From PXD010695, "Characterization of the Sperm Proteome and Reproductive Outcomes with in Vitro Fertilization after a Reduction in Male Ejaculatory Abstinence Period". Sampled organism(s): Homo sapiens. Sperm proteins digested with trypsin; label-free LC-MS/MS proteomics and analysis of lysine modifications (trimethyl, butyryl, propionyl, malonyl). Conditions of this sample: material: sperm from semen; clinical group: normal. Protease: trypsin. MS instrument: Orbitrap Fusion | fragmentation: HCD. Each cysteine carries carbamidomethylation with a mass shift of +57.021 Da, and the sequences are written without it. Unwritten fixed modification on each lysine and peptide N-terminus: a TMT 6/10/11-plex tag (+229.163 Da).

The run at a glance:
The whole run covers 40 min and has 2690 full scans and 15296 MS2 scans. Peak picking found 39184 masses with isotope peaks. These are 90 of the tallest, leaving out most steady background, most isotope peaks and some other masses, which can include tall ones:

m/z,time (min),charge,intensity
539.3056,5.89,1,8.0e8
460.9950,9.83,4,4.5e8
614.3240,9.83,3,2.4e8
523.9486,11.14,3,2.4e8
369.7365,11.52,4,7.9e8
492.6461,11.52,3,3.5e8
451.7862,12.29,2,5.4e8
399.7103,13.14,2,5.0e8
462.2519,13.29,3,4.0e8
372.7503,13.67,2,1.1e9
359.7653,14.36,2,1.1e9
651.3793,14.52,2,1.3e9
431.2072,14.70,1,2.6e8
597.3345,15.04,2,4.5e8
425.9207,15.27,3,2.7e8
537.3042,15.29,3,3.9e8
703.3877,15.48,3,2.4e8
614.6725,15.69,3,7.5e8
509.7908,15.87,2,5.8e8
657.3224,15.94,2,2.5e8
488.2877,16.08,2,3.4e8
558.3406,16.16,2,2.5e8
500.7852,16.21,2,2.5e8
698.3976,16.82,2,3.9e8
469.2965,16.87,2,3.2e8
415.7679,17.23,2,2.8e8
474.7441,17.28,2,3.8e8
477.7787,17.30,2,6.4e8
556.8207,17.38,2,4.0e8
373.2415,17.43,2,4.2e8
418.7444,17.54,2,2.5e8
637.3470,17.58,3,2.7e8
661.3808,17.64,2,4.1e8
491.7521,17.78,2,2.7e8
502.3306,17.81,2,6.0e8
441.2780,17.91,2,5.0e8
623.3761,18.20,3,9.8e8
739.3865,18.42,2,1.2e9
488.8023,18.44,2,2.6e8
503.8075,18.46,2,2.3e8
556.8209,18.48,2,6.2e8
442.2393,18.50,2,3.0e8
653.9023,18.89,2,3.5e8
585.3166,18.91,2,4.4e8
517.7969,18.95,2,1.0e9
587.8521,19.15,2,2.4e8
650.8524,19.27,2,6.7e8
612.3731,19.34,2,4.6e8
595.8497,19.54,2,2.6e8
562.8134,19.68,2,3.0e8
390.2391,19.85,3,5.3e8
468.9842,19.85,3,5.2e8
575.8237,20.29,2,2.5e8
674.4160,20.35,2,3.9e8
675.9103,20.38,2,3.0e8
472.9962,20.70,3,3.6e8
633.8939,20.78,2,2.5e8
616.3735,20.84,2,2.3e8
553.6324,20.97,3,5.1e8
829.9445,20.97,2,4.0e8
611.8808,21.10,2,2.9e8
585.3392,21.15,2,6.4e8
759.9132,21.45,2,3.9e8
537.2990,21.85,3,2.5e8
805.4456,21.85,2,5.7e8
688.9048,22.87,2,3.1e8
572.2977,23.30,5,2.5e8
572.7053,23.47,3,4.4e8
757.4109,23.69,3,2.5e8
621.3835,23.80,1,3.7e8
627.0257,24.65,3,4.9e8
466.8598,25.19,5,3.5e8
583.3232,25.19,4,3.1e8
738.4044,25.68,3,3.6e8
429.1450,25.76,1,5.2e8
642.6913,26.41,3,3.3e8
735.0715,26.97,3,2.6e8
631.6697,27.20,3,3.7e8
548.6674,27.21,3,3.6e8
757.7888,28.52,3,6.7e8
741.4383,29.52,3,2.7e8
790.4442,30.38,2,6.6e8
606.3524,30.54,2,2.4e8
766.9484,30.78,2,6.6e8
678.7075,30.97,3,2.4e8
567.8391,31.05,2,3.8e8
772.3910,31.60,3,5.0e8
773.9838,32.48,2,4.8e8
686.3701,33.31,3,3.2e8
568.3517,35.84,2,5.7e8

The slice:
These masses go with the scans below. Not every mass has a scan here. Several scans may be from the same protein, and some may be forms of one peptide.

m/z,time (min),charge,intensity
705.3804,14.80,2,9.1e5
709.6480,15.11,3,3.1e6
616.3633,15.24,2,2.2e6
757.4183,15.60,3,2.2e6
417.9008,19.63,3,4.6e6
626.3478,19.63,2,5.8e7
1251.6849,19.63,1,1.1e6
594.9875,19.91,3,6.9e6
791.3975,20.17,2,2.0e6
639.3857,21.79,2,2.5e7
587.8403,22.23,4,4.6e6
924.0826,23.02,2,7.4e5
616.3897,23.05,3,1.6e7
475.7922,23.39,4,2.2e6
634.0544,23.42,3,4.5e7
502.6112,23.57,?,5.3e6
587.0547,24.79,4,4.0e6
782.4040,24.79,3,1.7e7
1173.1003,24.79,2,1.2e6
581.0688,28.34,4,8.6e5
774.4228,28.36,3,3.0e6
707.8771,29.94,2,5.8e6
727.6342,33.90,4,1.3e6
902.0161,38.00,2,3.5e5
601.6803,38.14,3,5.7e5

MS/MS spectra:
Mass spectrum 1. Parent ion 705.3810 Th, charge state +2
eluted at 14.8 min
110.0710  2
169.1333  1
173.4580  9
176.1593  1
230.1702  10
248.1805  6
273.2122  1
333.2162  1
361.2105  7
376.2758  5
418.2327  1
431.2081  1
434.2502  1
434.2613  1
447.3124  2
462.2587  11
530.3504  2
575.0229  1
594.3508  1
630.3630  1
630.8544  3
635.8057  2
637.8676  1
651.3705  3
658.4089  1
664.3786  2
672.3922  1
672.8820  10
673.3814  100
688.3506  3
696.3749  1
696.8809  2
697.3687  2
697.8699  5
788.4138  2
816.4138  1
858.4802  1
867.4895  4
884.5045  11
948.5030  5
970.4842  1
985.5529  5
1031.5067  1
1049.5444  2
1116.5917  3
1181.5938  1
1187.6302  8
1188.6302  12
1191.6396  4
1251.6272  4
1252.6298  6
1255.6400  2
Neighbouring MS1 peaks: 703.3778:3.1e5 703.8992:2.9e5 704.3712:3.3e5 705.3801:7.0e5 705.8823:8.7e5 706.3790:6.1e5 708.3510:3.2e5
Putative peptide: MTPEQM[Oxidation]AK (near certain, 99%)
Peak assignments:
110.0710  2 (?)
169.1333  1 (?)
173.4580  9 (?)
176.1593  1 (?)
230.1702  10 (intact tag)
248.1805  6 (?)
273.2122  1 (?)
333.2162  1 (a(1))
361.2105  7 (b(1))
376.2758  5 (y(1))
418.2327  1 (?)
431.2081  1 (?)
434.2502  1 (?)
434.2613  1 (a(2))
447.3124  2 (y(2))
462.2587  11 (b(2))
530.3504  2 (y(3)-CH4SO)
575.0229  1 (?)
594.3508  1 (y(3))
630.3630  1 (?)
630.8544  3 (?)
635.8057  2 (?)
637.8676  1 (?)
651.3705  3 (?)
658.4089  1 (y(4)-CH4SO)
664.3786  2 (?)
672.3922  1 (?)
672.8820  10 (?)
673.3814  100 (prec-CH4SO²⁺)
688.3506  3 (b(4))
696.3749  1 (prec-H2O²⁺)
696.8809  2 (prec-H2O²⁺ 13C)
697.3687  2 (?)
697.8699  5 (?)
788.4138  2 (a(5))
816.4138  1 (b(5))
858.4802  1 (?)
867.4895  4 (?)
884.5045  11 (y(6)-CH4SO)
948.5030  5 (y(6))
970.4842  1 (b(7)-CH4SO)
985.5529  5 (y(7)-CH4SO)
1031.5067  1 (?)
1049.5444  2 (y(7))
1116.5917  3 (?)
1181.5938  1 (?)
1187.6302  8 (?)
1188.6302  12 (?)
1191.6396  4 (?)
1251.6272  4 (?)
1252.6298  6 (?)
1255.6400  2 (?)

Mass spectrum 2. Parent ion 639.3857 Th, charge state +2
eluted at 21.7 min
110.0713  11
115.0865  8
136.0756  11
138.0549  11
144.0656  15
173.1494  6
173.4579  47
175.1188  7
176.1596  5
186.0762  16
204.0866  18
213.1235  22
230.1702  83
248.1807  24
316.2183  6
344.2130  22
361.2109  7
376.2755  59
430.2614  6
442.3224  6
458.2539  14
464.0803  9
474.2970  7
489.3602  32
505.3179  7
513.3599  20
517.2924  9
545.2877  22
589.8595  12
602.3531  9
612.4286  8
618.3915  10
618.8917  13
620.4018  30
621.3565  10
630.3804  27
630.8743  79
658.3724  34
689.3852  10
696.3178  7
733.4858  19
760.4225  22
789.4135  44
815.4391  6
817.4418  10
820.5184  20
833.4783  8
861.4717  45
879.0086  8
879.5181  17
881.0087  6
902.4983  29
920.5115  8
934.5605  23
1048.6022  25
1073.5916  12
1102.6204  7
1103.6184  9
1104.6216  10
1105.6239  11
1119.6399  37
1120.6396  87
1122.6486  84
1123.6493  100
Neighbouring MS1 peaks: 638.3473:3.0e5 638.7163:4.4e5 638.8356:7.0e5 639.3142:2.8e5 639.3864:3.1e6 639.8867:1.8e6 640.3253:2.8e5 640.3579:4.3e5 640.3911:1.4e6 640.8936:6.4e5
Putative peptide: NNSLMLK (near certain, 99%)
Peak assignments:
110.0713  11 (?)
115.0865  8 (?)
136.0756  11 (?)
138.0549  11 (?)
144.0656  15 (?)
173.1494  6 (?)
173.4579  47 (?)
175.1188  7 (?)
176.1596  5 (?)
186.0762  16 (?)
204.0866  18 (?)
213.1235  22 (?)
230.1702  83 (intact tag)
248.1807  24 (?)
316.2183  6 (a(1))
344.2130  22 (b(1))
361.2109  7 (?)
376.2755  59 (y(1))
430.2614  6 (a(2))
442.3224  6 (?)
458.2539  14 (b(2))
464.0803  9 (?)
474.2970  7 (?)
489.3602  32 (y(2))
505.3179  7 (?)
513.3599  20 (?)
517.2924  9 (a(3))
545.2877  22 (b(3))
589.8595  12 (?)
602.3531  9 (?)
612.4286  8 (?)
618.3915  10 (?)
618.8917  13 (?)
620.4018  30 (y(3))
621.3565  10 (?)
630.3804  27 (prec-H2O²⁺)
630.8743  79 (prec-NH3²⁺)
658.3724  34 (b(4))
689.3852  10 (?)
696.3178  7 (?)
733.4858  19 (y(4))
760.4225  22 (?)
789.4135  44 (b(5))
815.4391  6 (?)
817.4418  10 (?)
820.5184  20 (y(5))
833.4783  8 (?)
861.4717  45 (?)
879.0086  8 (?)
879.5181  17 (?)
881.0087  6 (?)
902.4983  29 (b(6))
920.5115  8 (?)
934.5605  23 (y(6))
1048.6022  25 (?)
1073.5916  12 (?)
1102.6204  7 (?)
1103.6184  9 (?)
1104.6216  10 (?)
1105.6239  11 (?)
1119.6399  37 (?)
1120.6396  87 (?)
1122.6486  84 (?)
1123.6493  100 (?)

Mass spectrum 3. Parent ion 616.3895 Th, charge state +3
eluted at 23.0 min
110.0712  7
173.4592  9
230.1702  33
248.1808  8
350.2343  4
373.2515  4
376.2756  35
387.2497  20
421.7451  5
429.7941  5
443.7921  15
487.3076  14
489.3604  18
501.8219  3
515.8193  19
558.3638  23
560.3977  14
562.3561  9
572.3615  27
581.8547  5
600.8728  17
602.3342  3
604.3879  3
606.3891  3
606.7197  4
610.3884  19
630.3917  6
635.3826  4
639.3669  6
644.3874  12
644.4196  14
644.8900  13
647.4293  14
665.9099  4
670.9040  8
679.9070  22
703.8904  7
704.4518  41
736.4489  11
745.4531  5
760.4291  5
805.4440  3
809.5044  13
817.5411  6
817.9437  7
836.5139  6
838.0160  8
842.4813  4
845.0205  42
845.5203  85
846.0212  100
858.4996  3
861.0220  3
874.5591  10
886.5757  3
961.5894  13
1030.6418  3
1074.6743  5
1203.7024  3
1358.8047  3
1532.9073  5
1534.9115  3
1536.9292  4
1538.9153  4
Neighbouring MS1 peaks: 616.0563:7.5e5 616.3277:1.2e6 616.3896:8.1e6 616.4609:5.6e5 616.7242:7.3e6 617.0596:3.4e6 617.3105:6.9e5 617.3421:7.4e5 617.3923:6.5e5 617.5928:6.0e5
Putative peptide: GKELSGLGSALK (near certain, 99%)
Peak assignments:
110.0712  7 (?)
173.4592  9 (?)
230.1702  33 (intact tag)
248.1808  8 (?)
350.2343  4 (?)
373.2515  4 (?)
376.2756  35 (y(1))
387.2497  20 (b(3)²⁺)
421.7451  5 (?)
429.7941  5 (?)
443.7921  15 (b(4)²⁺)
487.3076  14 (b(5)²⁺)
489.3604  18 (y(2))
501.8219  3 (?)
515.8193  19 (b(6)²⁺)
558.3638  23 (?)
560.3977  14 (y(3))
562.3561  9 (?)
572.3615  27 (b(7)²⁺)
581.8547  5 (?)
600.8728  17 (b(8)²⁺)
602.3342  3 (?)
604.3879  3 (?)
606.3891  3 (?)
606.7197  4 (?)
610.3884  19 (prec-H2O³⁺)
630.3917  6 (?)
635.3826  4 (b(9)-H2O²⁺)
639.3669  6 (?)
644.3874  12 (b(9)²⁺)
644.4196  14 (?)
644.8900  13 (b(9)²⁺ 13C)
647.4293  14 (y(4))
665.9099  4 (?)
670.9040  8 (b(10)-H2O²⁺)
679.9070  22 (b(10)²⁺)
703.8904  7 (?)
704.4518  41 (y(5))
736.4489  11 (b(11)²⁺)
745.4531  5 (?)
760.4291  5 (?)
805.4440  3 (?)
809.5044  13 (?)
817.5411  6 (y(6))
817.9437  7 (?)
836.5139  6 (?)
838.0160  8 (?)
842.4813  4 (?)
845.0205  42 (?)
845.5203  85 (?)
846.0212  100 (?)
858.4996  3 (?)
861.0220  3 (?)
874.5591  10 (y(7))
886.5757  3 (b(4))
961.5894  13 (y(8))
1030.6418  3 (?)
1074.6743  5 (y(9))
1203.7024  3 (?)
1358.8047  3 (b(10))
1532.9073  5 (?)
1534.9115  3 (?)
1536.9292  4 (?)
1538.9153  4 (?)

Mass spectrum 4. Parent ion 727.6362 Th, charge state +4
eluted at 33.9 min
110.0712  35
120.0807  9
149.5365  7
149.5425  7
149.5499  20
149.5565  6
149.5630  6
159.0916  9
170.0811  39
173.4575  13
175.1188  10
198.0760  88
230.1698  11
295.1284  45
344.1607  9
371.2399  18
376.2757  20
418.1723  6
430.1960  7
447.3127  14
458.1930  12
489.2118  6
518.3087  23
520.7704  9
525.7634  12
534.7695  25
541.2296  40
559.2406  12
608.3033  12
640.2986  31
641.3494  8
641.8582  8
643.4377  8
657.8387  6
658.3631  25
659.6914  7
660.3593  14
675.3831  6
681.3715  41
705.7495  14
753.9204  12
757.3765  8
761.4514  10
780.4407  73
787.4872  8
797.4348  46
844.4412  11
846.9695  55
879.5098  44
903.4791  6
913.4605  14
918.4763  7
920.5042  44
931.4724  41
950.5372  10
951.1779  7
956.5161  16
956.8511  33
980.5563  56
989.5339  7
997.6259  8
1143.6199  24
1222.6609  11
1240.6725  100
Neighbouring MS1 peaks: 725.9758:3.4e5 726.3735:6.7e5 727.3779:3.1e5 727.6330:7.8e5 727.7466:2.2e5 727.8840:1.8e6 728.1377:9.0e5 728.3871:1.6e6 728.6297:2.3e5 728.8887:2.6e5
Putative peptide: AIEDWSHFVSSAGEFKLPCLR (very likely, 90%)
Peak assignments:
110.0712  35 (Imm-H)
120.0807  9 (Imm-F)
149.5365  7 (?)
149.5425  7 (?)
149.5499  20 (?)
149.5565  6 (?)
149.5630  6 (?)
159.0916  9 (Imm-W)
170.0811  39 (?)
173.4575  13 (?)
175.1188  10 (y(1))
198.0760  88 (?)
230.1698  11 (intact tag)
295.1284  45 (?)
344.1607  9 (?)
371.2399  18 (?)
376.2757  20 (?)
418.1723  6 (?)
430.1960  7 (?)
447.3127  14 (?)
458.1930  12 (?)
489.2118  6 (?)
518.3087  23 (?)
520.7704  9 (?)
525.7634  12 (b(7)-H2O²⁺)
534.7695  25 (b(7)²⁺)
541.2296  40 (?)
559.2406  12 (?)
608.3033  12 (b(8)²⁺)
640.2986  31 (?)
641.3494  8 (y(5)-NH3)
641.8582  8 (?)
643.4377  8 (?)
657.8387  6 (b(9)²⁺)
658.3631  25 (b(4))
659.6914  7 (y(15)³⁺)
660.3593  14 (?)
675.3831  6 (?)
681.3715  41 (?)
705.7495  14 (?)
753.9204  12 (y(11)²⁺)
757.3765  8 (?)
761.4514  10 (?)
780.4407  73 (?)
787.4872  8 (?)
797.4348  46 (y(12)²⁺)
844.4412  11 (b(5))
846.9695  55 (y(13)²⁺)
879.5098  44 (?)
903.4791  6 (a(6))
913.4605  14 (b(6)-H2O)
918.4763  7 (?)
920.5042  44 (y(14)²⁺)
931.4724  41 (b(6))
950.5372  10 (?)
951.1779  7 (?)
956.5161  16 (?)
956.8511  33 (?)
980.5563  56 (?)
989.5339  7 (?)
997.6259  8 (?)
1143.6199  24 (?)
1222.6609  11 (?)
1240.6725  100 (?)

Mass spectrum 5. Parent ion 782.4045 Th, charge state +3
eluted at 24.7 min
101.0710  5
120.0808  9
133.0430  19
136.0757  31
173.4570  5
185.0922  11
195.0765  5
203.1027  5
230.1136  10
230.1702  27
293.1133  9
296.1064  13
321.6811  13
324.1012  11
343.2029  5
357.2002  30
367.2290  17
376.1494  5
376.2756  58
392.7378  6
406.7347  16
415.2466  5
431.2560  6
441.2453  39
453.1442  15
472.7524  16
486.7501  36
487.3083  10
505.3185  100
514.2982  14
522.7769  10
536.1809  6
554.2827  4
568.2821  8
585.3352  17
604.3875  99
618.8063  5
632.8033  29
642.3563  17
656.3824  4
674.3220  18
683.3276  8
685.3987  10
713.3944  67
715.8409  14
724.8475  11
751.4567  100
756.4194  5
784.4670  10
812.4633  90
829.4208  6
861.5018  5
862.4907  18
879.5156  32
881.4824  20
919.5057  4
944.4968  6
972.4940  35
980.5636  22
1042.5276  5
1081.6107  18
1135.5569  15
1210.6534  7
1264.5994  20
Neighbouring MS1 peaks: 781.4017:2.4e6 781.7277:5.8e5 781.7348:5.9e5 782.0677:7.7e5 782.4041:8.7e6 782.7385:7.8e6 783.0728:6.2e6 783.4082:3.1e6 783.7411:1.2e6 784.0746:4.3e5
Putative peptide: HFAGAVCYETTQFVEK (near certain, 99%)
Peak assignments:
101.0710  5 (Imm-Q)
120.0808  9 (Imm-F)
133.0430  19 (Imm-C(cam))
136.0757  31 (Imm-Y)
173.4570  5 (?)
185.0922  11 (int(TT-H2O))
195.0765  5 (?)
203.1027  5 (int(TT))
230.1136  10 (int(TQ))
230.1702  27 (intact tag)
293.1133  9 (int(YE))
296.1064  13 (int(CY-CO))
321.6811  13 (b(4)²⁺)
324.1012  11 (int(CY))
343.2029  5 (?)
357.2002  30 (b(5)²⁺)
367.2290  17 (b(1))
376.1494  5 (?)
376.2756  58 (y(1))
392.7378  6 (?)
406.7347  16 (b(6)²⁺)
415.2466  5 (?)
431.2560  6 (y(5)-H2O²⁺)
441.2453  39 (?)
453.1442  15 (int(CYE))
472.7524  16 (?)
486.7501  36 (b(7)²⁺)
487.3083  10 (y(2)-H2O)
505.3185  100 (y(2))
514.2982  14 (b(2))
522.7769  10 (?)
536.1809  6 (?)
554.2827  4 (?)
568.2821  8 (b(8)²⁺)
585.3352  17 (b(3))
604.3875  99 (y(3))
618.8063  5 (?)
632.8033  29 (b(9)²⁺)
642.3563  17 (b(4))
656.3824  4 (?)
674.3220  18 (b(10)-H2O²⁺)
683.3276  8 (b(10)²⁺)
685.3987  10 (a(5))
713.3944  67 (b(5))
715.8409  14 (?)
724.8475  11 (b(11)-H2O²⁺)
751.4567  100 (y(4))
756.4194  5 (?)
784.4670  10 (a(6))
812.4633  90 (b(6))
829.4208  6 (?)
861.5018  5 (y(5)-H2O)
862.4907  18 (y(5)-NH3)
879.5156  32 (y(5))
881.4824  20 (?)
919.5057  4 (?)
944.4968  6 (a(7))
972.4940  35 (b(7))
980.5636  22 (y(6))
1042.5276  5 (?)
1081.6107  18 (y(7))
1135.5569  15 (b(8))
1210.6534  7 (y(8))
1264.5994  20 (b(9))

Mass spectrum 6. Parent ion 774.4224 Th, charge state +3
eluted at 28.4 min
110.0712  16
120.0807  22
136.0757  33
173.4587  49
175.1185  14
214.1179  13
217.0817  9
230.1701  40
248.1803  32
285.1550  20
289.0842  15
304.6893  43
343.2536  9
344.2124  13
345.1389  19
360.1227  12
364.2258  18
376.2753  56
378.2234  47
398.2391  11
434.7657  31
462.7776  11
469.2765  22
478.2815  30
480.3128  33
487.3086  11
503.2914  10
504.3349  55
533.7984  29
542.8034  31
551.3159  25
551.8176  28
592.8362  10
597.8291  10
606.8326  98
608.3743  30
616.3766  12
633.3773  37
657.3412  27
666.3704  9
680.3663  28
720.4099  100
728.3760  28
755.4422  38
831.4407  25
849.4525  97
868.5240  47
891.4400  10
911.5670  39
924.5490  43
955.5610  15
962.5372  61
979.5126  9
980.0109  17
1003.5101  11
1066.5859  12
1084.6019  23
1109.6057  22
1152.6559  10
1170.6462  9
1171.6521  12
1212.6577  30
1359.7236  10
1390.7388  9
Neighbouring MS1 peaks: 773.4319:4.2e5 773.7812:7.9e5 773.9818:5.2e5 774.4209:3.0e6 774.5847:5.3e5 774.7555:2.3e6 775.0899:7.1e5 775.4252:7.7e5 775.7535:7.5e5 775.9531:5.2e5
Putative peptide: IHQFLSEQFLESEQK (near certain, 99%)
Peak assignments:
110.0712  16 (Imm-H)
120.0807  22 (Imm-F)
136.0757  33 (?)
173.4587  49 (?)
175.1185  14 (?)
214.1179  13 (?)
217.0817  9 (int(SE))
230.1701  40 (intact tag)
248.1803  32 (?)
285.1550  20 (?)
289.0842  15 (?)
304.6893  43 (b(3)²⁺)
343.2536  9 (b(1))
344.2124  13 (?)
345.1389  19 (int(SEQ))
360.1227  12 (?)
364.2258  18 (?)
376.2753  56 (y(1))
378.2234  47 (b(4)²⁺)
398.2391  11 (?)
434.7657  31 (b(5)²⁺)
462.7776  11 (?)
469.2765  22 (b(6)-H2O²⁺)
478.2815  30 (b(6)²⁺)
480.3128  33 (b(2))
487.3086  11 (y(2)-NH3)
503.2914  10 (?)
504.3349  55 (y(2))
533.7984  29 (b(7)-H2O²⁺)
542.8034  31 (b(7)²⁺)
551.3159  25 (?)
551.8176  28 (?)
592.8362  10 (?)
597.8291  10 (b(8)-H2O²⁺)
606.8326  98 (b(8)²⁺)
608.3743  30 (b(3))
616.3766  12 (?)
633.3773  37 (y(3))
657.3412  27 (?)
666.3704  9 (?)
680.3663  28 (b(9)²⁺)
720.4099  100 (y(4))
728.3760  28 (?)
755.4422  38 (b(4))
831.4407  25 (y(5)-H2O)
849.4525  97 (y(5))
868.5240  47 (b(5))
891.4400  10 (?)
911.5670  39 (?)
924.5490  43 (?)
955.5610  15 (b(6))
962.5372  61 (y(6))
979.5126  9 (?)
980.0109  17 (?)
1003.5101  11 (?)
1066.5859  12 (b(7)-H2O)
1084.6019  23 (b(7))
1109.6057  22 (y(7))
1152.6559  10 (?)
1170.6462  9 (?)
1171.6521  12 (?)
1212.6577  30 (b(8))
1359.7236  10 (b(9))
1390.7388  9 (?)

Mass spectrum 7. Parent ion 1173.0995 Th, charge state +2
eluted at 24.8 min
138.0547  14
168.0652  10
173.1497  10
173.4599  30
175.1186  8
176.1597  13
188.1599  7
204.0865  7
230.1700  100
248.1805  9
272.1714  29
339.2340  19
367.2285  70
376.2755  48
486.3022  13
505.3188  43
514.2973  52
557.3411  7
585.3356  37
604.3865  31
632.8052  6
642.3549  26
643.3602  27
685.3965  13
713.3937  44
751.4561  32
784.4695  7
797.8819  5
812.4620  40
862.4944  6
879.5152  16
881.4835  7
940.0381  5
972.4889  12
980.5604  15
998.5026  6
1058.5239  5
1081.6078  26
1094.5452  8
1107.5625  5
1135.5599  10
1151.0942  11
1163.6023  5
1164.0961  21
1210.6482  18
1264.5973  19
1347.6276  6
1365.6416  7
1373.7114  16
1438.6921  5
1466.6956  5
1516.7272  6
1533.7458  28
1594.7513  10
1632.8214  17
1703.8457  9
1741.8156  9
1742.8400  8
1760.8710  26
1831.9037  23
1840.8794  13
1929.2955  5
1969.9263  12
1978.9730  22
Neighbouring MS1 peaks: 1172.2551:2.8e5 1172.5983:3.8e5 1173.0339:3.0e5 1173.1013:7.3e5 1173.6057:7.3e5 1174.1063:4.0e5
The same neutral mass as scan 5, at another charge and at about the same time. The peaks in common include that scan's y(1), y(2), y(3), y(4), y(5), y(6), y(7) and y(8).
Putative peptide: HFAGAVCYETTQFVEK (near certain, 99%)
Peak assignments:
138.0547  14 (?)
168.0652  10 (?)
173.1497  10 (?)
173.4599  30 (?)
175.1186  8 (?)
176.1597  13 (?)
188.1599  7 (?)
204.0865  7 (?)
230.1700  100 (intact tag)
248.1805  9 (?)
272.1714  29 (?)
339.2340  19 (a(1))
367.2285  70 (b(1))
376.2755  48 (y(1))
486.3022  13 (a(2))
505.3188  43 (y(2))
514.2973  52 (b(2))
557.3411  7 (a(3))
585.3356  37 (b(3))
604.3865  31 (y(3))
632.8052  6 (b(9)²⁺)
642.3549  26 (b(4))
643.3602  27 (?)
685.3965  13 (a(5))
713.3937  44 (b(5))
751.4561  32 (y(4))
784.4695  7 (a(6))
797.8819  5 (b(12)²⁺)
812.4620  40 (b(6))
862.4944  6 (y(5)-NH3)
879.5152  16 (y(5))
881.4835  7 (?)
940.0381  5 (?)
972.4889  12 (b(7))
980.5604  15 (y(6))
998.5026  6 (?)
1058.5239  5 (?)
1081.6078  26 (y(7))
1094.5452  8 (?)
1107.5625  5 (a(8))
1135.5599  10 (b(8))
1151.0942  11 (?)
1163.6023  5 (?)
1164.0961  21 (prec-H2O²⁺)
1210.6482  18 (y(8))
1264.5973  19 (b(9))
1347.6276  6 (b(10)-H2O)
1365.6416  7 (b(10))
1373.7114  16 (y(9))
1438.6921  5 (a(11))
1466.6956  5 (b(11))
1516.7272  6 (y(10)-NH3)
1533.7458  28 (y(10))
1594.7513  10 (b(12))
1632.8214  17 (y(11))
1703.8457  9 (y(12))
1741.8156  9 (b(13))
1742.8400  8 (y(13)-H2O)
1760.8710  26 (y(13))
1831.9037  23 (y(14))
1840.8794  13 (b(14))
1929.2955  5 (?)
1969.9263  12 (b(15))
1978.9730  22 (y(15))

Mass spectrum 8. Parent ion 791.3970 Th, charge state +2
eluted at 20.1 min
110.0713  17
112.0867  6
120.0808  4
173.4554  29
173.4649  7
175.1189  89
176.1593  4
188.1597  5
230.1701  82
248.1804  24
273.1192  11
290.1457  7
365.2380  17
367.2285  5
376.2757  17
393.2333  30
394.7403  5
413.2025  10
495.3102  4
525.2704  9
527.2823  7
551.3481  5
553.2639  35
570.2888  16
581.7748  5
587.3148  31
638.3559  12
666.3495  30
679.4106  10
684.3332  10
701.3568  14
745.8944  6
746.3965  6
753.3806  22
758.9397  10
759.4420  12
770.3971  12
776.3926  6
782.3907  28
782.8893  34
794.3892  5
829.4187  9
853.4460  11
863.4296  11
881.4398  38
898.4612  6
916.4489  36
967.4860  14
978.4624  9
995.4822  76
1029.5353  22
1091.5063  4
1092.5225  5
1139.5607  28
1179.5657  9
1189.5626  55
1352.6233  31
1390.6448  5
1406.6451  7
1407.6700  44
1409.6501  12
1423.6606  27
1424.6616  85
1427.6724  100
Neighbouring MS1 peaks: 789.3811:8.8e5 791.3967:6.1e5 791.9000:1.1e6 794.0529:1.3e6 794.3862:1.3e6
Putative peptide: YCLSQNPSLDR (near certain, 99%)
Peak assignments:
110.0713  17 (?)
112.0867  6 (Imm-R-NH3)
120.0808  4 (?)
173.4554  29 (?)
173.4649  7 (?)
175.1189  89 (y(1))
176.1593  4 (?)
188.1597  5 (?)
230.1701  82 (intact tag)
248.1804  24 (?)
273.1192  11 (y(2)-NH3)
290.1457  7 (y(2))
365.2380  17 (a(1))
367.2285  5 (?)
376.2757  17 (?)
393.2333  30 (b(1))
394.7403  5 (?)
413.2025  10 (int(PSLD))
495.3102  4 (?)
525.2704  9 (a(2))
527.2823  7 (?)
551.3481  5 (?)
553.2639  35 (b(2))
570.2888  16 (y(5)-NH3)
581.7748  5 (?)
587.3148  31 (y(5))
638.3559  12 (a(3))
666.3495  30 (b(3))
679.4106  10 (?)
684.3332  10 (y(6)-NH3)
701.3568  14 (y(6))
745.8944  6 (?)
746.3965  6 (?)
753.3806  22 (b(4))
758.9397  10 (?)
759.4420  12 (?)
770.3971  12 (?)
776.3926  6 (?)
782.3907  28 (prec-H2O²⁺)
782.8893  34 (prec-NH3²⁺)
794.3892  5 (?)
829.4187  9 (y(7))
853.4460  11 (a(5))
863.4296  11 (b(5)-H2O)
881.4398  38 (b(5))
898.4612  6 (?)
916.4489  36 (y(8))
967.4860  14 (a(6))
978.4624  9 (b(6)-NH3)
995.4822  76 (b(6))
1029.5353  22 (y(9))
1091.5063  4 (?)
1092.5225  5 (?)
1139.5607  28 (?)
1179.5657  9 (b(8))
1189.5626  55 (y(10))
1352.6233  31 (?)
1390.6448  5 (b(10)-NH3)
1406.6451  7 (?)
1407.6700  44 (b(10))
1409.6501  12 (?)
1423.6606  27 (?)
1424.6616  85 (?)
1427.6724  100 (?)

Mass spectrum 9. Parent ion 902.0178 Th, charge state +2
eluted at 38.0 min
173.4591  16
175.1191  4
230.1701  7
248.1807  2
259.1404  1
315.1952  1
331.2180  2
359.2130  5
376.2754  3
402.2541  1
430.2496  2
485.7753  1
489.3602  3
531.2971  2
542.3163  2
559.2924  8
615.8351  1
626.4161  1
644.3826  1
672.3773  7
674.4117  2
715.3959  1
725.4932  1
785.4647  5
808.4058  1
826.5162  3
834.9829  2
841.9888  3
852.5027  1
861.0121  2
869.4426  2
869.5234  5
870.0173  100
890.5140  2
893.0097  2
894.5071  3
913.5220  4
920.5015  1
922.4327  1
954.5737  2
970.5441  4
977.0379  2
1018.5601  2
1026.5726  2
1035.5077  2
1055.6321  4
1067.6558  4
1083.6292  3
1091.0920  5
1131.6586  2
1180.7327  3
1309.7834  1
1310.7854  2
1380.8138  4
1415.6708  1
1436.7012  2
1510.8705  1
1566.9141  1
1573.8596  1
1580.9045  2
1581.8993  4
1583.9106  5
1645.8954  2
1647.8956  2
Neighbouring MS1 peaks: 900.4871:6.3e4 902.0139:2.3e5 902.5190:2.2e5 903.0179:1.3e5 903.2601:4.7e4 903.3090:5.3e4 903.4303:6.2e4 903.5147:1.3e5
Putative peptide: EAEIIQGIM[Oxidation]ALLTR (near certain, 99%)
Peak assignments:
173.4591  16 (?)
175.1191  4 (y(1))
230.1701  7 (intact tag)
248.1807  2 (?)
259.1404  1 (y(2)-NH3)
315.1952  1 (?)
331.2180  2 (a(1))
359.2130  5 (b(1))
376.2754  3 (?)
402.2541  1 (a(2))
430.2496  2 (b(2))
485.7753  1 (?)
489.3602  3 (?)
531.2971  2 (a(3))
542.3163  2 (?)
559.2924  8 (b(3))
615.8351  1 (?)
626.4161  1 (?)
644.3826  1 (a(4))
672.3773  7 (b(4))
674.4117  2 (?)
715.3959  1 (?)
725.4932  1 (?)
785.4647  5 (b(5))
808.4058  1 (?)
826.5162  3 (y(8)-CH4SO)
834.9829  2 (?)
841.9888  3 (?)
852.5027  1 (?)
861.0121  2 (?)
869.4426  2 (?)
869.5234  5 (?)
870.0173  100 (prec-CH4SO²⁺)
890.5140  2 (y(8))
893.0097  2 (prec-H2O²⁺)
894.5071  3 (?)
913.5220  4 (b(6))
920.5015  1 (?)
922.4327  1 (?)
954.5737  2 (y(9)-CH4SO)
970.5441  4 (b(7))
977.0379  2 (?)
1018.5601  2 (?)
1026.5726  2 (?)
1035.5077  2 (?)
1055.6321  4 (a(8))
1067.6558  4 (y(10)-CH4SO)
1083.6292  3 (b(8))
1091.0920  5 (?)
1131.6586  2 (y(10))
1180.7327  3 (?)
1309.7834  1 (y(12)-CH4SO)
1310.7854  2 (y(12)-CH4SO 13C)
1380.8138  4 (y(13)-CH4SO)
1415.6708  1 (?)
1436.7012  2 (?)
1510.8705  1 (?)
1566.9141  1 (?)
1573.8596  1 (?)
1580.9045  2 (?)
1581.8993  4 (?)
1583.9106  5 (?)
1645.8954  2 (?)
1647.8956  2 (?)

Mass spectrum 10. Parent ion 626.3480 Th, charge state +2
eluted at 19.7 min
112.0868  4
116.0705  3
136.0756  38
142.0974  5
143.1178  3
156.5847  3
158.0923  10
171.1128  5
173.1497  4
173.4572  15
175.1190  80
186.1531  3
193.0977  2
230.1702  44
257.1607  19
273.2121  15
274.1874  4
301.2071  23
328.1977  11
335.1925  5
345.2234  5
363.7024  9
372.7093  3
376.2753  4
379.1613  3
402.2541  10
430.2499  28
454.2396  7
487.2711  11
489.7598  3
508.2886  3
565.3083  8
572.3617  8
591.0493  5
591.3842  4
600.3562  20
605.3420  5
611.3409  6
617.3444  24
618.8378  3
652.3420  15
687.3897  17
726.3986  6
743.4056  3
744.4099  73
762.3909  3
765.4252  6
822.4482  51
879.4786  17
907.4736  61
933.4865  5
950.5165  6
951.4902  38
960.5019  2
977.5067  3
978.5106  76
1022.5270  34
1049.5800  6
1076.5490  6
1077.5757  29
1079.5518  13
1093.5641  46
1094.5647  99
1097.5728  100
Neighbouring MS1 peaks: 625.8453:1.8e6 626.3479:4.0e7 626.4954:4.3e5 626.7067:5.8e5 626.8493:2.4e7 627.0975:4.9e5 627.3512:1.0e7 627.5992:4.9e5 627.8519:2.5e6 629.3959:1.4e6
Putative peptide: AEGLSGYAVR (near certain, 99%)
Peak assignments:
112.0868  4 (Imm-R-NH3)
116.0705  3 (?)
136.0756  38 (Imm-Y)
142.0974  5 (?)
143.1178  3 (int(GL-CO))
156.5847  3 (?)
158.0923  10 (y(1)-NH3)
171.1128  5 (int(GL))
173.1497  4 (?)
173.4572  15 (?)
175.1190  80 (y(1))
186.1531  3 (?)
193.0977  2 (?)
230.1702  44 (intact tag)
257.1607  19 (y(2)-NH3)
273.2121  15 (a(1))
274.1874  4 (y(2))
301.2071  23 (b(1))
328.1977  11 (y(3)-NH3)
335.1925  5 (?)
345.2234  5 (y(3))
363.7024  9 (?)
372.7093  3 (?)
376.2753  4 (?)
379.1613  3 (int(SGYA))
402.2541  10 (a(2))
430.2499  28 (b(2))
454.2396  7 (?)
487.2711  11 (b(3))
489.7598  3 (?)
508.2886  3 (y(4))
565.3083  8 (y(5))
572.3617  8 (a(4))
591.0493  5 (?)
591.3842  4 (?)
600.3562  20 (b(4))
605.3420  5 (?)
611.3409  6 (?)
617.3444  24 (prec-H2O²⁺)
618.8378  3 (?)
652.3420  15 (y(6))
687.3897  17 (b(5))
726.3986  6 (b(6)-H2O)
743.4056  3 (?)
744.4099  73 (b(6))
762.3909  3 (?)
765.4252  6 (y(7))
822.4482  51 (y(8))
879.4786  17 (a(7))
907.4736  61 (b(7))
933.4865  5 (y(9)-H2O)
950.5165  6 (a(8))
951.4902  38 (y(9))
960.5019  2 (b(8)-H2O)
977.5067  3 (?)
978.5106  76 (b(8))
1022.5270  34 (?)
1049.5800  6 (a(9))
1076.5490  6 (?)
1077.5757  29 (b(9))
1079.5518  13 (?)
1093.5641  46 (?)
1094.5647  99 (?)
1097.5728  100 (?)

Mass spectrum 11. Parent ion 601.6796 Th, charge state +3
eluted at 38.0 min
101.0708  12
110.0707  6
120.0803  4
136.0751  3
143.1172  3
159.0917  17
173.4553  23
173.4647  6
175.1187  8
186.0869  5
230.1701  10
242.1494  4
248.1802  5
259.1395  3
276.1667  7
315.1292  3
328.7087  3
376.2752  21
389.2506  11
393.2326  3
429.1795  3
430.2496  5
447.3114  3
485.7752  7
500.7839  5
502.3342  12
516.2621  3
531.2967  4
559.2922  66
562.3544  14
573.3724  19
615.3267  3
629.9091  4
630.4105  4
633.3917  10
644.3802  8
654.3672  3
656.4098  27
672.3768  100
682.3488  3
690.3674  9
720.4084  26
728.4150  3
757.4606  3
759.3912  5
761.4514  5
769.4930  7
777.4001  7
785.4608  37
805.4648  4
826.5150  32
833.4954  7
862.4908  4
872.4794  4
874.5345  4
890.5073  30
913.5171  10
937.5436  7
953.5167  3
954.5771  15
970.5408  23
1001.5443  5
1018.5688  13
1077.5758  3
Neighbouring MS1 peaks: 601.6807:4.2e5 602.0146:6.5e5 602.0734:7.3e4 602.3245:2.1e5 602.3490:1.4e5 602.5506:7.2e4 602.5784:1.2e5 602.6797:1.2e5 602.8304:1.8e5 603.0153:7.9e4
Same neutral mass as scan 9, in a different charge state and at about the same time. The peaks in common include scan 9's b(2), b(3), b(4), b(5), b(6), b(7), y(1) and y(8).
Putative peptide: EAEIIQGIM[Oxidation]ALLTR (near certain, 99%)
Peak assignments:
101.0708  12 (Imm-Q)
110.0707  6 (?)
120.0803  4 (?)
136.0751  3 (?)
143.1172  3 (?)
159.0917  17 (?)
173.4553  23 (?)
173.4647  6 (?)
175.1187  8 (y(1))
186.0869  5 (int(QG))
230.1701  10 (intact tag)
242.1494  4 (int(IQ))
248.1802  5 (?)
259.1395  3 (y(2)-NH3)
276.1667  7 (y(2))
315.1292  3 (?)
328.7087  3 (?)
376.2752  21 (?)
389.2506  11 (y(3))
393.2326  3 (?)
429.1795  3 (?)
430.2496  5 (b(2))
447.3114  3 (?)
485.7752  7 (?)
500.7839  5 (y(9)-H2O²⁺)
502.3342  12 (y(4))
516.2621  3 (?)
531.2967  4 (a(3))
559.2922  66 (b(3))
562.3544  14 (?)
573.3724  19 (y(5))
615.3267  3 (?)
629.9091  4 (?)
630.4105  4 (?)
633.3917  10 (?)
644.3802  8 (a(4))
654.3672  3 (b(4)-H2O)
656.4098  27 (y(6)-CH4SO)
672.3768  100 (b(4))
682.3488  3 (?)
690.3674  9 (?)
720.4084  26 (y(6))
728.4150  3 (?)
757.4606  3 (a(5))
759.3912  5 (?)
761.4514  5 (?)
769.4930  7 (y(7)-CH4SO)
777.4001  7 (?)
785.4608  37 (b(5))
805.4648  4 (?)
826.5150  32 (y(8)-CH4SO)
833.4954  7 (y(7))
862.4908  4 (?)
872.4794  4 (?)
874.5345  4 (?)
890.5073  30 (y(8))
913.5171  10 (b(6))
937.5436  7 (?)
953.5167  3 (b(7)-NH3)
954.5771  15 (y(9)-CH4SO)
970.5408  23 (b(7))
1001.5443  5 (y(9)-NH3)
1018.5688  13 (y(9))
1077.5758  3 (?)

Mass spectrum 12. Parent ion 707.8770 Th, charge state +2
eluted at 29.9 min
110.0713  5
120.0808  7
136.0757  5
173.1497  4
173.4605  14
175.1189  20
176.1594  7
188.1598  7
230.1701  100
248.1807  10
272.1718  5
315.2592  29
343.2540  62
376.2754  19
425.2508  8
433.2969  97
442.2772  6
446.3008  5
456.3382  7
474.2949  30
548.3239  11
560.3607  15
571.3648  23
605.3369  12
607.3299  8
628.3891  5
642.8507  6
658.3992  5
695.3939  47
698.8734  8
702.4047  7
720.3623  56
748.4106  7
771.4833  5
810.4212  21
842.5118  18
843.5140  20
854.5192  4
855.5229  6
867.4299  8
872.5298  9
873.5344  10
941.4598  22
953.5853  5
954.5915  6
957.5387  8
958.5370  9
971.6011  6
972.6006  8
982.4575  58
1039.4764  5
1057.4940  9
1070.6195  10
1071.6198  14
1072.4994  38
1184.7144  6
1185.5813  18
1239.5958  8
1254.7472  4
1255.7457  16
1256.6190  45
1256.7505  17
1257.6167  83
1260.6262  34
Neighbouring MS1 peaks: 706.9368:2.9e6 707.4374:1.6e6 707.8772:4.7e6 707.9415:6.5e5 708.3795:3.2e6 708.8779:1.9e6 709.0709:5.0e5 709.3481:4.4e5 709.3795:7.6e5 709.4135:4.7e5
Putative peptide: LMMDFDGK (near certain, 99%)
Peak assignments:
110.0713  5 (?)
120.0808  7 (Imm-F)
136.0757  5 (?)
173.1497  4 (?)
173.4605  14 (?)
175.1189  20 (?)
176.1594  7 (?)
188.1598  7 (?)
230.1701  100 (intact tag)
248.1807  10 (?)
272.1718  5 (?)
315.2592  29 (a(1))
343.2540  62 (b(1))
376.2754  19 (y(1))
425.2508  8 (?)
433.2969  97 (y(2))
442.2772  6 (?)
446.3008  5 (a(2))
456.3382  7 (?)
474.2949  30 (b(2))
548.3239  11 (y(3))
560.3607  15 (?)
571.3648  23 (?)
605.3369  12 (b(3))
607.3299  8 (?)
628.3891  5 (?)
642.8507  6 (?)
658.3992  5 (?)
695.3939  47 (y(4))
698.8734  8 (prec-H2O²⁺)
702.4047  7 (?)
720.3623  56 (b(4))
748.4106  7 (?)
771.4833  5 (?)
810.4212  21 (y(5))
842.5118  18 (?)
843.5140  20 (?)
854.5192  4 (?)
855.5229  6 (?)
867.4299  8 (b(5))
872.5298  9 (?)
873.5344  10 (?)
941.4598  22 (y(6))
953.5853  5 (?)
954.5915  6 (?)
957.5387  8 (?)
958.5370  9 (?)
971.6011  6 (?)
972.6006  8 (?)
982.4575  58 (b(6))
1039.4764  5 (b(7))
1057.4940  9 (?)
1070.6195  10 (?)
1071.6198  14 (?)
1072.4994  38 (y(7))
1184.7144  6 (?)
1185.5813  18 (?)
1239.5958  8 (?)
1254.7472  4 (?)
1255.7457  16 (?)
1256.6190  45 (?)
1256.7505  17 (?)
1257.6167  83 (?)
1260.6262  34 (?)

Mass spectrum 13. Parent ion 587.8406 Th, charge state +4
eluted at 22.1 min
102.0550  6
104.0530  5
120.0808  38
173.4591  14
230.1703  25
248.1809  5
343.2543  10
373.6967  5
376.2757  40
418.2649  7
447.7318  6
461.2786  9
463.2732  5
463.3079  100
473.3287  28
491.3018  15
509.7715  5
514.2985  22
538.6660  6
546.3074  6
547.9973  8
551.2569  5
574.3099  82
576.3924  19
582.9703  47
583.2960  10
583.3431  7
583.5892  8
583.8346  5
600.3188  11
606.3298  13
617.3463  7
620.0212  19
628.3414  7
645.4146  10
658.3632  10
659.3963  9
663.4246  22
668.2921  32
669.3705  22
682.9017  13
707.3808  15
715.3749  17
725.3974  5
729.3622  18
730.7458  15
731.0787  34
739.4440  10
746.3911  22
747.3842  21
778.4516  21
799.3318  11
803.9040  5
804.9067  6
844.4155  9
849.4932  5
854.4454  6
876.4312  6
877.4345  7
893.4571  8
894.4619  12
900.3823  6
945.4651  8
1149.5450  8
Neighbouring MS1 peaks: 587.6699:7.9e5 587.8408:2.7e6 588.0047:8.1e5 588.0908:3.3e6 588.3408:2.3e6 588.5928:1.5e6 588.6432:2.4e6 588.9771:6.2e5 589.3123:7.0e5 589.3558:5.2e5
Putative peptide: LPKPSRDELFTDDK (near certain, 99%)
Peak assignments:
102.0550  6 (Imm-E)
104.0530  5 (?)
120.0808  38 (Imm-F)
173.4591  14 (?)
230.1703  25 (intact tag)
248.1809  5 (?)
343.2543  10 (b(1))
373.6967  5 (?)
376.2757  40 (y(1))
418.2649  7 (b(7)³⁺)
447.7318  6 (?)
461.2786  9 (b(8)³⁺)
463.2732  5 (?)
463.3079  100 (?)
473.3287  28 (?)
491.3018  15 (y(2))
509.7715  5 (?)
514.2985  22 (?)
538.6660  6 (?)
546.3074  6 (?)
547.9973  8 (b(10)³⁺)
551.2569  5 (?)
574.3099  82 (?)
576.3924  19 (?)
582.9703  47 (?)
583.2960  10 (?)
583.3431  7 (prec-H2O⁴⁺)
583.5892  8 (prec-NH3⁴⁺)
583.8346  5 (prec-NH3⁴⁺ 13C)
600.3188  11 (?)
606.3298  13 (y(3))
617.3463  7 (?)
620.0212  19 (b(12)³⁺)
628.3414  7 (?)
645.4146  10 (?)
658.3632  10 (b(13)³⁺)
659.3963  9 (?)
663.4246  22 (?)
668.2921  32 (?)
669.3705  22 (y(13)³⁺)
682.9017  13 (b(8)-NH3²⁺)
707.3808  15 (y(4))
715.3749  17 (?)
725.3974  5 (?)
729.3622  18 (?)
730.7458  15 (?)
731.0787  34 (?)
739.4440  10 (b(9)-NH3²⁺)
746.3911  22 (?)
747.3842  21 (?)
778.4516  21 (?)
799.3318  11 (?)
803.9040  5 (?)
804.9067  6 (?)
844.4155  9 (?)
849.4932  5 (?)
854.4454  6 (y(5))
876.4312  6 (?)
877.4345  7 (?)
893.4571  8 (?)
894.4619  12 (?)
900.3823  6 (?)
945.4651  8 (?)
1149.5450  8 (?)

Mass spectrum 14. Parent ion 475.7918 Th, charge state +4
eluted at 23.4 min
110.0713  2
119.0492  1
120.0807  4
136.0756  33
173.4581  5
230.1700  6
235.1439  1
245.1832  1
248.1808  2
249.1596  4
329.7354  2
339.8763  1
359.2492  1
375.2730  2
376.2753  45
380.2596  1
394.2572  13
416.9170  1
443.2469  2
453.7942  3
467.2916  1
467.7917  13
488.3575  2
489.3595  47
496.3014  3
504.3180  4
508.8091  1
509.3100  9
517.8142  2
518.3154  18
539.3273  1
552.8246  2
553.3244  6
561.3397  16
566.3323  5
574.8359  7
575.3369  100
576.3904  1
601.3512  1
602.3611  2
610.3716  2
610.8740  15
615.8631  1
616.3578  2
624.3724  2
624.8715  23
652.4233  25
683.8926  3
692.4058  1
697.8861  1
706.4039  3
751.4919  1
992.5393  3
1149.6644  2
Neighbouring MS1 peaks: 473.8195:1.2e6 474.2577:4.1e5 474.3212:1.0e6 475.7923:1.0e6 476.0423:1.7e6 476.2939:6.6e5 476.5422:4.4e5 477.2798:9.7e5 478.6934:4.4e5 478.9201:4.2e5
Putative peptide: AKEFTNVYIK (near certain, 99%)
Peak assignments:
110.0713  2 (?)
119.0492  1 (?)
120.0807  4 (Imm-F)
136.0756  33 (Imm-Y)
173.4581  5 (?)
230.1700  6 (intact tag)
235.1439  1 (?)
245.1832  1 (y(2)²⁺)
248.1808  2 (?)
249.1596  4 (?)
329.7354  2 (b(2)²⁺)
339.8763  1 (?)
359.2492  1 (y(1)-NH3)
375.2730  2 (?)
376.2753  45 (y(1))
380.2596  1 (?)
394.2572  13 (b(3)²⁺)
416.9170  1 (?)
443.2469  2 (?)
453.7942  3 (?)
467.2916  1 (?)
467.7917  13 (b(4)²⁺)
488.3575  2 (?)
489.3595  47 (y(2))
496.3014  3 (?)
504.3180  4 (?)
508.8091  1 (?)
509.3100  9 (b(5)-H2O²⁺)
517.8142  2 (?)
518.3154  18 (b(5)²⁺)
539.3273  1 (?)
552.8246  2 (?)
553.3244  6 (?)
561.3397  16 (?)
566.3323  5 (b(6)-H2O²⁺)
574.8359  7 (?)
575.3369  100 (b(6)²⁺)
576.3904  1 (?)
601.3512  1 (?)
602.3611  2 (?)
610.3716  2 (?)
610.8740  15 (?)
615.8631  1 (b(7)-H2O²⁺)
616.3578  2 (b(7)-NH3²⁺)
624.3724  2 (?)
624.8715  23 (b(7)²⁺)
652.4233  25 (y(3))
683.8926  3 (?)
692.4058  1 (?)
697.8861  1 (b(8)-NH3²⁺)
706.4039  3 (b(8)²⁺)
751.4919  1 (y(4))
992.5393  3 (?)
1149.6644  2 (b(6))

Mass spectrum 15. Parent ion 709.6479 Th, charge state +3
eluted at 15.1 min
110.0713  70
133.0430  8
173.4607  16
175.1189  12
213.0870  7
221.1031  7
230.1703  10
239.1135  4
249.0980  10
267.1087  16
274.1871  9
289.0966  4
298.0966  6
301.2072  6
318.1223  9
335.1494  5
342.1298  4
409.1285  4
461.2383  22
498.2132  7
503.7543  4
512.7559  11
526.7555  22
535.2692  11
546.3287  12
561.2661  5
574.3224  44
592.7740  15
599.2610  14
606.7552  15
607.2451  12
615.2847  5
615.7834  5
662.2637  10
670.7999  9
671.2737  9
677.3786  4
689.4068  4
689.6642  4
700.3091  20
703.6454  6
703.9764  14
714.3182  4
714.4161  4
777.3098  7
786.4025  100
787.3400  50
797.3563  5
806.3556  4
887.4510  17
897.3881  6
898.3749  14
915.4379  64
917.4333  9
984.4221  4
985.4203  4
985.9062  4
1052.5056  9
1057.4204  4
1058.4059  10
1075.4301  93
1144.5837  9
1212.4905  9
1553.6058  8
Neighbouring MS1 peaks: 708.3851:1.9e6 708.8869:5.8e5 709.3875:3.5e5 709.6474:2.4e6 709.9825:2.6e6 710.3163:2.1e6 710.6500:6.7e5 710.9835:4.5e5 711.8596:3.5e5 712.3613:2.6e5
Putative peptide: ACLPDEHCQSTTYCR (near certain, 99%)
Peak assignments:
110.0713  70 (Imm-H)
133.0430  8 (Imm-C(cam))
173.4607  16 (?)
175.1189  12 (y(1))
213.0870  7 (int(PD))
221.1031  7 (?)
230.1703  10 (intact tag)
239.1135  4 (int(EH-CO))
249.0980  10 (int(EH-H2O))
267.1087  16 (int(EH))
274.1871  9 (?)
289.0966  4 (int(CQ))
298.0966  6 (int(HC))
301.2072  6 (b(1))
318.1223  9 (y(2)-NH3)
335.1494  5 (y(2))
342.1298  4 (int(PDE))
409.1285  4 (?)
461.2383  22 (b(2))
498.2132  7 (y(3))
503.7543  4 (?)
512.7559  11 (?)
526.7555  22 (b(7)²⁺)
535.2692  11 (?)
546.3287  12 (a(3))
561.2661  5 (?)
574.3224  44 (b(3))
592.7740  15 (?)
599.2610  14 (y(4))
606.7552  15 (?)
607.2451  12 (?)
615.2847  5 (?)
615.7834  5 (?)
662.2637  10 (y(10)-H2O²⁺)
670.7999  9 (b(9)²⁺)
671.2737  9 (y(10)²⁺)
677.3786  4 (?)
689.4068  4 (?)
689.6642  4 (?)
700.3091  20 (y(5))
703.6454  6 (prec-H2O³⁺)
703.9764  14 (prec-NH3³⁺)
714.3182  4 (b(10)²⁺)
714.4161  4 (?)
777.3098  7 (y(12)²⁺)
786.4025  100 (b(5))
787.3400  50 (y(6))
797.3563  5 (?)
806.3556  4 (b(12)-H2O²⁺)
887.4510  17 (a(6))
897.3881  6 (y(7)-H2O)
898.3749  14 (y(7)-NH3)
915.4379  64 (b(6))
917.4333  9 (?)
984.4221  4 (?)
985.4203  4 (?)
985.9062  4 (?)
1052.5056  9 (b(7))
1057.4204  4 (y(8)-H2O)
1058.4059  10 (y(8)-NH3)
1075.4301  93 (y(8))
1144.5837  9 (?)
1212.4905  9 (y(9))
1553.6058  8 (y(12))

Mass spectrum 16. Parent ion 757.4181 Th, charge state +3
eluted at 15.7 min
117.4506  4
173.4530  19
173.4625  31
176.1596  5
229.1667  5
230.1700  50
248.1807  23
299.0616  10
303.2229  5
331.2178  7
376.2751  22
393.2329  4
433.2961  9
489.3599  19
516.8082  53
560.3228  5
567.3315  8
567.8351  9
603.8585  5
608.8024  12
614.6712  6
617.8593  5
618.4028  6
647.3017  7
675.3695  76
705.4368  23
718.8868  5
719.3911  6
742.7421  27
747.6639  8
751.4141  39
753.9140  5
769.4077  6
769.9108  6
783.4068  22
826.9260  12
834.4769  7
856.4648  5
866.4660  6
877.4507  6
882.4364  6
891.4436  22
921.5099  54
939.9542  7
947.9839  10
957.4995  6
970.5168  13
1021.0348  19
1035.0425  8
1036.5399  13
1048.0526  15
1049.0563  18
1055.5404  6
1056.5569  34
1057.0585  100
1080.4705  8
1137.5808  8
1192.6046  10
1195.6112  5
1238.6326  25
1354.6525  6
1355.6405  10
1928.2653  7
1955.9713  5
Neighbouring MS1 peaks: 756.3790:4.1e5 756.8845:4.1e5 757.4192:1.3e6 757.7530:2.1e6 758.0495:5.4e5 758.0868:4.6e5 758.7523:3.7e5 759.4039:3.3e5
Putative peptide: TTQKDTTDSESELK (near certain, 99%)
Peak assignments:
117.4506  4 (?)
173.4530  19 (?)
173.4625  31 (?)
176.1596  5 (?)
229.1667  5 (?)
230.1700  50 (intact tag)
248.1807  23 (?)
299.0616  10 (?)
303.2229  5 (a(1))
331.2178  7 (b(1))
376.2751  22 (y(1))
393.2329  4 (?)
433.2961  9 (?)
489.3599  19 (y(2))
516.8082  53 (b(5)²⁺)
560.3228  5 (b(3))
567.3315  8 (b(6)²⁺)
567.8351  9 (b(6)²⁺ 13C)
603.8585  5 (?)
608.8024  12 (?)
614.6712  6 (?)
617.8593  5 (b(7)²⁺)
618.4028  6 (y(3))
647.3017  7 (?)
675.3695  76 (b(8)²⁺)
705.4368  23 (y(4))
718.8868  5 (b(9)²⁺)
719.3911  6 (b(9)²⁺ 13C)
742.7421  27 (?)
747.6639  8 (?)
751.4141  39 (prec-H2O³⁺)
753.9140  5 (?)
769.4077  6 (?)
769.9108  6 (?)
783.4068  22 (b(10)²⁺)
826.9260  12 (b(11)²⁺)
834.4769  7 (y(5))
856.4648  5 (?)
866.4660  6 (?)
877.4507  6 (?)
882.4364  6 (b(12)-H2O²⁺)
891.4436  22 (b(12)²⁺)
921.5099  54 (y(6))
939.9542  7 (?)
947.9839  10 (b(13)²⁺)
957.4995  6 (?)
970.5168  13 (y(13)²⁺)
1021.0348  19 (?)
1035.0425  8 (?)
1036.5399  13 (y(7))
1048.0526  15 (?)
1049.0563  18 (?)
1055.5404  6 (?)
1056.5569  34 (?)
1057.0585  100 (?)
1080.4705  8 (?)
1137.5808  8 (y(8))
1192.6046  10 (?)
1195.6112  5 (?)
1238.6326  25 (y(9))
1354.6525  6 (?)
1355.6405  10 (?)
1928.2653  7 (?)
1955.9713  5 (?)

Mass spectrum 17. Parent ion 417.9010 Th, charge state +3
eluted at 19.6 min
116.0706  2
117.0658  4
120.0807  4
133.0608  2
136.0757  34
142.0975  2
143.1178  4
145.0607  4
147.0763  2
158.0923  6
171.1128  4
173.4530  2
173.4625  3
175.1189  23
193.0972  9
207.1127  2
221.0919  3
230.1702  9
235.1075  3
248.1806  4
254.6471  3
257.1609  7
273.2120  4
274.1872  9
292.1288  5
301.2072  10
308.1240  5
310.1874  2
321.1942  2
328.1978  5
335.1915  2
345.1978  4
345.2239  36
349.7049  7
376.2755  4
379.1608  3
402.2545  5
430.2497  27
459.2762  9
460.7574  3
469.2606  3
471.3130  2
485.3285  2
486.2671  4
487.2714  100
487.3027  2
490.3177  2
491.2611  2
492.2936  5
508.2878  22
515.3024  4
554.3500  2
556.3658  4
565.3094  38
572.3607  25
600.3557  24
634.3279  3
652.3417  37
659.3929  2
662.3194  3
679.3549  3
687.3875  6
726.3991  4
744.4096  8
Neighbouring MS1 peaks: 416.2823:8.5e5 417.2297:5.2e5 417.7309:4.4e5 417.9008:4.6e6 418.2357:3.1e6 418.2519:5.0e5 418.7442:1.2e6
The same neutral mass as scan 10, in a different charge state and at about the same time. Shared peaks include that scan's b(5), b(6), y(1), y(2), y(3), y(4), y(5) and y(6).
Putative peptide: AEGLSGYAVR (near certain, 99%)
Peak assignments:
116.0706  2 (?)
117.0658  4 (int(SG-CO))
120.0807  4 (?)
133.0608  2 (?)
136.0757  34 (Imm-Y)
142.0975  2 (?)
143.1178  4 (int(GL-CO))
145.0607  4 (int(SG))
147.0763  2 (?)
158.0923  6 (y(1)-NH3)
171.1128  4 (int(GL))
173.4530  2 (?)
173.4625  3 (?)
175.1189  23 (y(1))
193.0972  9 (int(GY-CO))
207.1127  2 (int(YA-CO))
221.0919  3 (int(GY))
230.1702  9 (intact tag)
235.1075  3 (int(YA))
248.1806  4 (?)
254.6471  3 (y(4)²⁺)
257.1609  7 (y(2)-NH3)
273.2120  4 (a(1))
274.1872  9 (y(2))
292.1288  5 (int(GYA))
301.2072  10 (b(1))
308.1240  5 (int(SGY))
310.1874  2 (?)
321.1942  2 (?)
328.1978  5 (y(3)-NH3)
335.1915  2 (?)
345.1978  4 (?)
345.2239  36 (y(3))
349.7049  7 (?)
376.2755  4 (?)
379.1608  3 (int(SGYA))
402.2545  5 (a(2))
430.2497  27 (b(2))
459.2762  9 (a(3))
460.7574  3 (?)
469.2606  3 (b(3)-H2O)
471.3130  2 (?)
485.3285  2 (?)
486.2671  4 (?)
487.2714  100 (b(3))
487.3027  2 (?)
490.3177  2 (?)
491.2611  2 (y(4)-NH3)
492.2936  5 (?)
508.2878  22 (y(4))
515.3024  4 (?)
554.3500  2 (?)
556.3658  4 (?)
565.3094  38 (y(5))
572.3607  25 (a(4))
600.3557  24 (b(4))
634.3279  3 (y(6)-H2O)
652.3417  37 (y(6))
659.3929  2 (a(5))
662.3194  3 (?)
679.3549  3 (?)
687.3875  6 (b(5))
726.3991  4 (b(6)-H2O)
744.4096  8 (b(6))

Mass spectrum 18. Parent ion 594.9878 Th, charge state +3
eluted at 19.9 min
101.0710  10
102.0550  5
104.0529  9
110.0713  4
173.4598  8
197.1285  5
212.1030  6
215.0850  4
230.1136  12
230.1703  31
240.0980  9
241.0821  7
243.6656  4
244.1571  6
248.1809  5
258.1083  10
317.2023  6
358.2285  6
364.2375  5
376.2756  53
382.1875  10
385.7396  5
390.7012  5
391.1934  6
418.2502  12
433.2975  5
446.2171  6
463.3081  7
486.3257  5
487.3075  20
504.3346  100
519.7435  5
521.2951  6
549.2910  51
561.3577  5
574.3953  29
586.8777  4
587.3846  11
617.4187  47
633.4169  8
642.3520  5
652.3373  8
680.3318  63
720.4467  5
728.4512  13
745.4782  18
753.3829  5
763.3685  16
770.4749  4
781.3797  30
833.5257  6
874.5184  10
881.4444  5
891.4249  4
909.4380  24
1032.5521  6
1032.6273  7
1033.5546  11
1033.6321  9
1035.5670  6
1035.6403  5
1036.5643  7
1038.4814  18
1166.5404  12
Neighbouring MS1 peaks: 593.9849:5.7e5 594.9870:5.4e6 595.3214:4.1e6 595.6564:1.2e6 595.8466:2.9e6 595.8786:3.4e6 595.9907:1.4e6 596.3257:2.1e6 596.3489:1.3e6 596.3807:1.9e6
Putative peptide: STMMTQEQIQK (near certain, 99%)
Peak assignments:
101.0710  10 (Imm-Q)
102.0550  5 (Imm-E)
104.0529  9 (Imm-M)
110.0713  4 (?)
173.4598  8 (?)
197.1285  5 (?)
212.1030  6 (int(TQ-H2O))
215.0850  4 (?)
230.1136  12 (int(TQ))
230.1703  31 (intact tag)
240.0980  9 (int(QE-H2O))
241.0821  7 (?)
243.6656  4 (?)
244.1571  6 (y(2)-NH3²⁺)
248.1809  5 (?)
258.1083  10 (int(QE))
317.2023  6 (b(1))
358.2285  6 (?)
364.2375  5 (?)
376.2756  53 (y(1))
382.1875  10 (?)
385.7396  5 (?)
390.7012  5 (?)
391.1934  6 (?)
418.2502  12 (b(2))
433.2975  5 (?)
446.2171  6 (?)
463.3081  7 (?)
486.3257  5 (y(2)-H2O)
487.3075  20 (y(2)-NH3)
504.3346  100 (y(2))
519.7435  5 (?)
521.2951  6 (a(3))
549.2910  51 (b(3))
561.3577  5 (?)
574.3953  29 (?)
586.8777  4 (?)
587.3846  11 (?)
617.4187  47 (y(3))
633.4169  8 (?)
642.3520  5 (?)
652.3373  8 (a(4))
680.3318  63 (b(4))
720.4467  5 (?)
728.4512  13 (y(4)-NH3)
745.4782  18 (y(4))
753.3829  5 (a(5))
763.3685  16 (b(5)-H2O)
770.4749  4 (?)
781.3797  30 (b(5))
833.5257  6 (?)
874.5184  10 (y(5))
881.4444  5 (a(6))
891.4249  4 (b(6)-H2O)
909.4380  24 (b(6))
1032.5521  6 (?)
1032.6273  7 (?)
1033.5546  11 (?)
1033.6321  9 (?)
1035.5670  6 (?)
1035.6403  5 (?)
1036.5643  7 (?)
1038.4814  18 (b(7))
1166.5404  12 (b(8))

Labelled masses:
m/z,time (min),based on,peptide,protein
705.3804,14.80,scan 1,MTPEQM[Oxidation]AK,MYO6
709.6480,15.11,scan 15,ACLPDEHCQSTTYCR,SPMIP8
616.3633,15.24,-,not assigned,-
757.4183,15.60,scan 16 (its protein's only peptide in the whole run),TTQKDTTDSESELK,CYLC2 (rests on one peptide)
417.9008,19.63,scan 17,AEGLSGYAVR,SPMIP8
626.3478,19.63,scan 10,AEGLSGYAVR,SPMIP8
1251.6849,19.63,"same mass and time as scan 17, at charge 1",AEGLSGYAVR,SPMIP8
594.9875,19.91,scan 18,STMMTQEQIQK,MYO6
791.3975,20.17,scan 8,YCLSQNPSLDR,SPMIP8
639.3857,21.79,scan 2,NNSLMLK,TEKT1
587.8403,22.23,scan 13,LPKPSRDELFTDDK,CPT2
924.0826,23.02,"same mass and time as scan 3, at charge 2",GKELSGLGSALK,ACADVL
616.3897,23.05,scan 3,GKELSGLGSALK,ACADVL
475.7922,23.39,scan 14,AKEFTNVYIK,PABPC1 (or a close relative)
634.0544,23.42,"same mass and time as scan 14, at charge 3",AKEFTNVYIK,PABPC1 (or a close relative)
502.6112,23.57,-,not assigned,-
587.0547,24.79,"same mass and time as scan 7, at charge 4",HFAGAVCYETTQFVEK,MYO6
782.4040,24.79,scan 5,HFAGAVCYETTQFVEK,MYO6
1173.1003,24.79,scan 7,HFAGAVCYETTQFVEK,MYO6
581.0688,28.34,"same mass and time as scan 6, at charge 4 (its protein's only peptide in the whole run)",IHQFLSEQFLESEQK,DTX3L (rests on one peptide)
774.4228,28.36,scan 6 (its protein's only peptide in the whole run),IHQFLSEQFLESEQK,DTX3L (rests on one peptide)
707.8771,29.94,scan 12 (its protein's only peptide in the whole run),LMMDFDGK,RBM47 (rests on one peptide)
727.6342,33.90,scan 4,AIEDWSHFVSSAGEFKLPCLR,SPMIP8
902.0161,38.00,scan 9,EAEIIQGIM[Oxidation]ALLTR,TEKT1
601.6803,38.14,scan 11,EAEIIQGIM[Oxidation]ALLTR,TEKT1

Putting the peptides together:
- Scans 1, 5, 7 and 18: 3 peptides of Unconventional myosin-VI (MYO6, Q9UM54). These scans cover residues 581-596, 887-897 and 1053-1060 of its 1294 residues.
- Scans 2, 9 and 11: 2 peptides of Tektin-1 (TEKT1, Q969V4). These scans cover residues 139-152 and 233-239 of its 418 residues.
- Scans 4, 8, 10, 15 and 17: 4 peptides of Sperm microtubule inner protein 8 (SPMIP8, Q6URK8). These scans cover residues 59-73, 131-151, 154-163 and 175-185 of its 216 residues.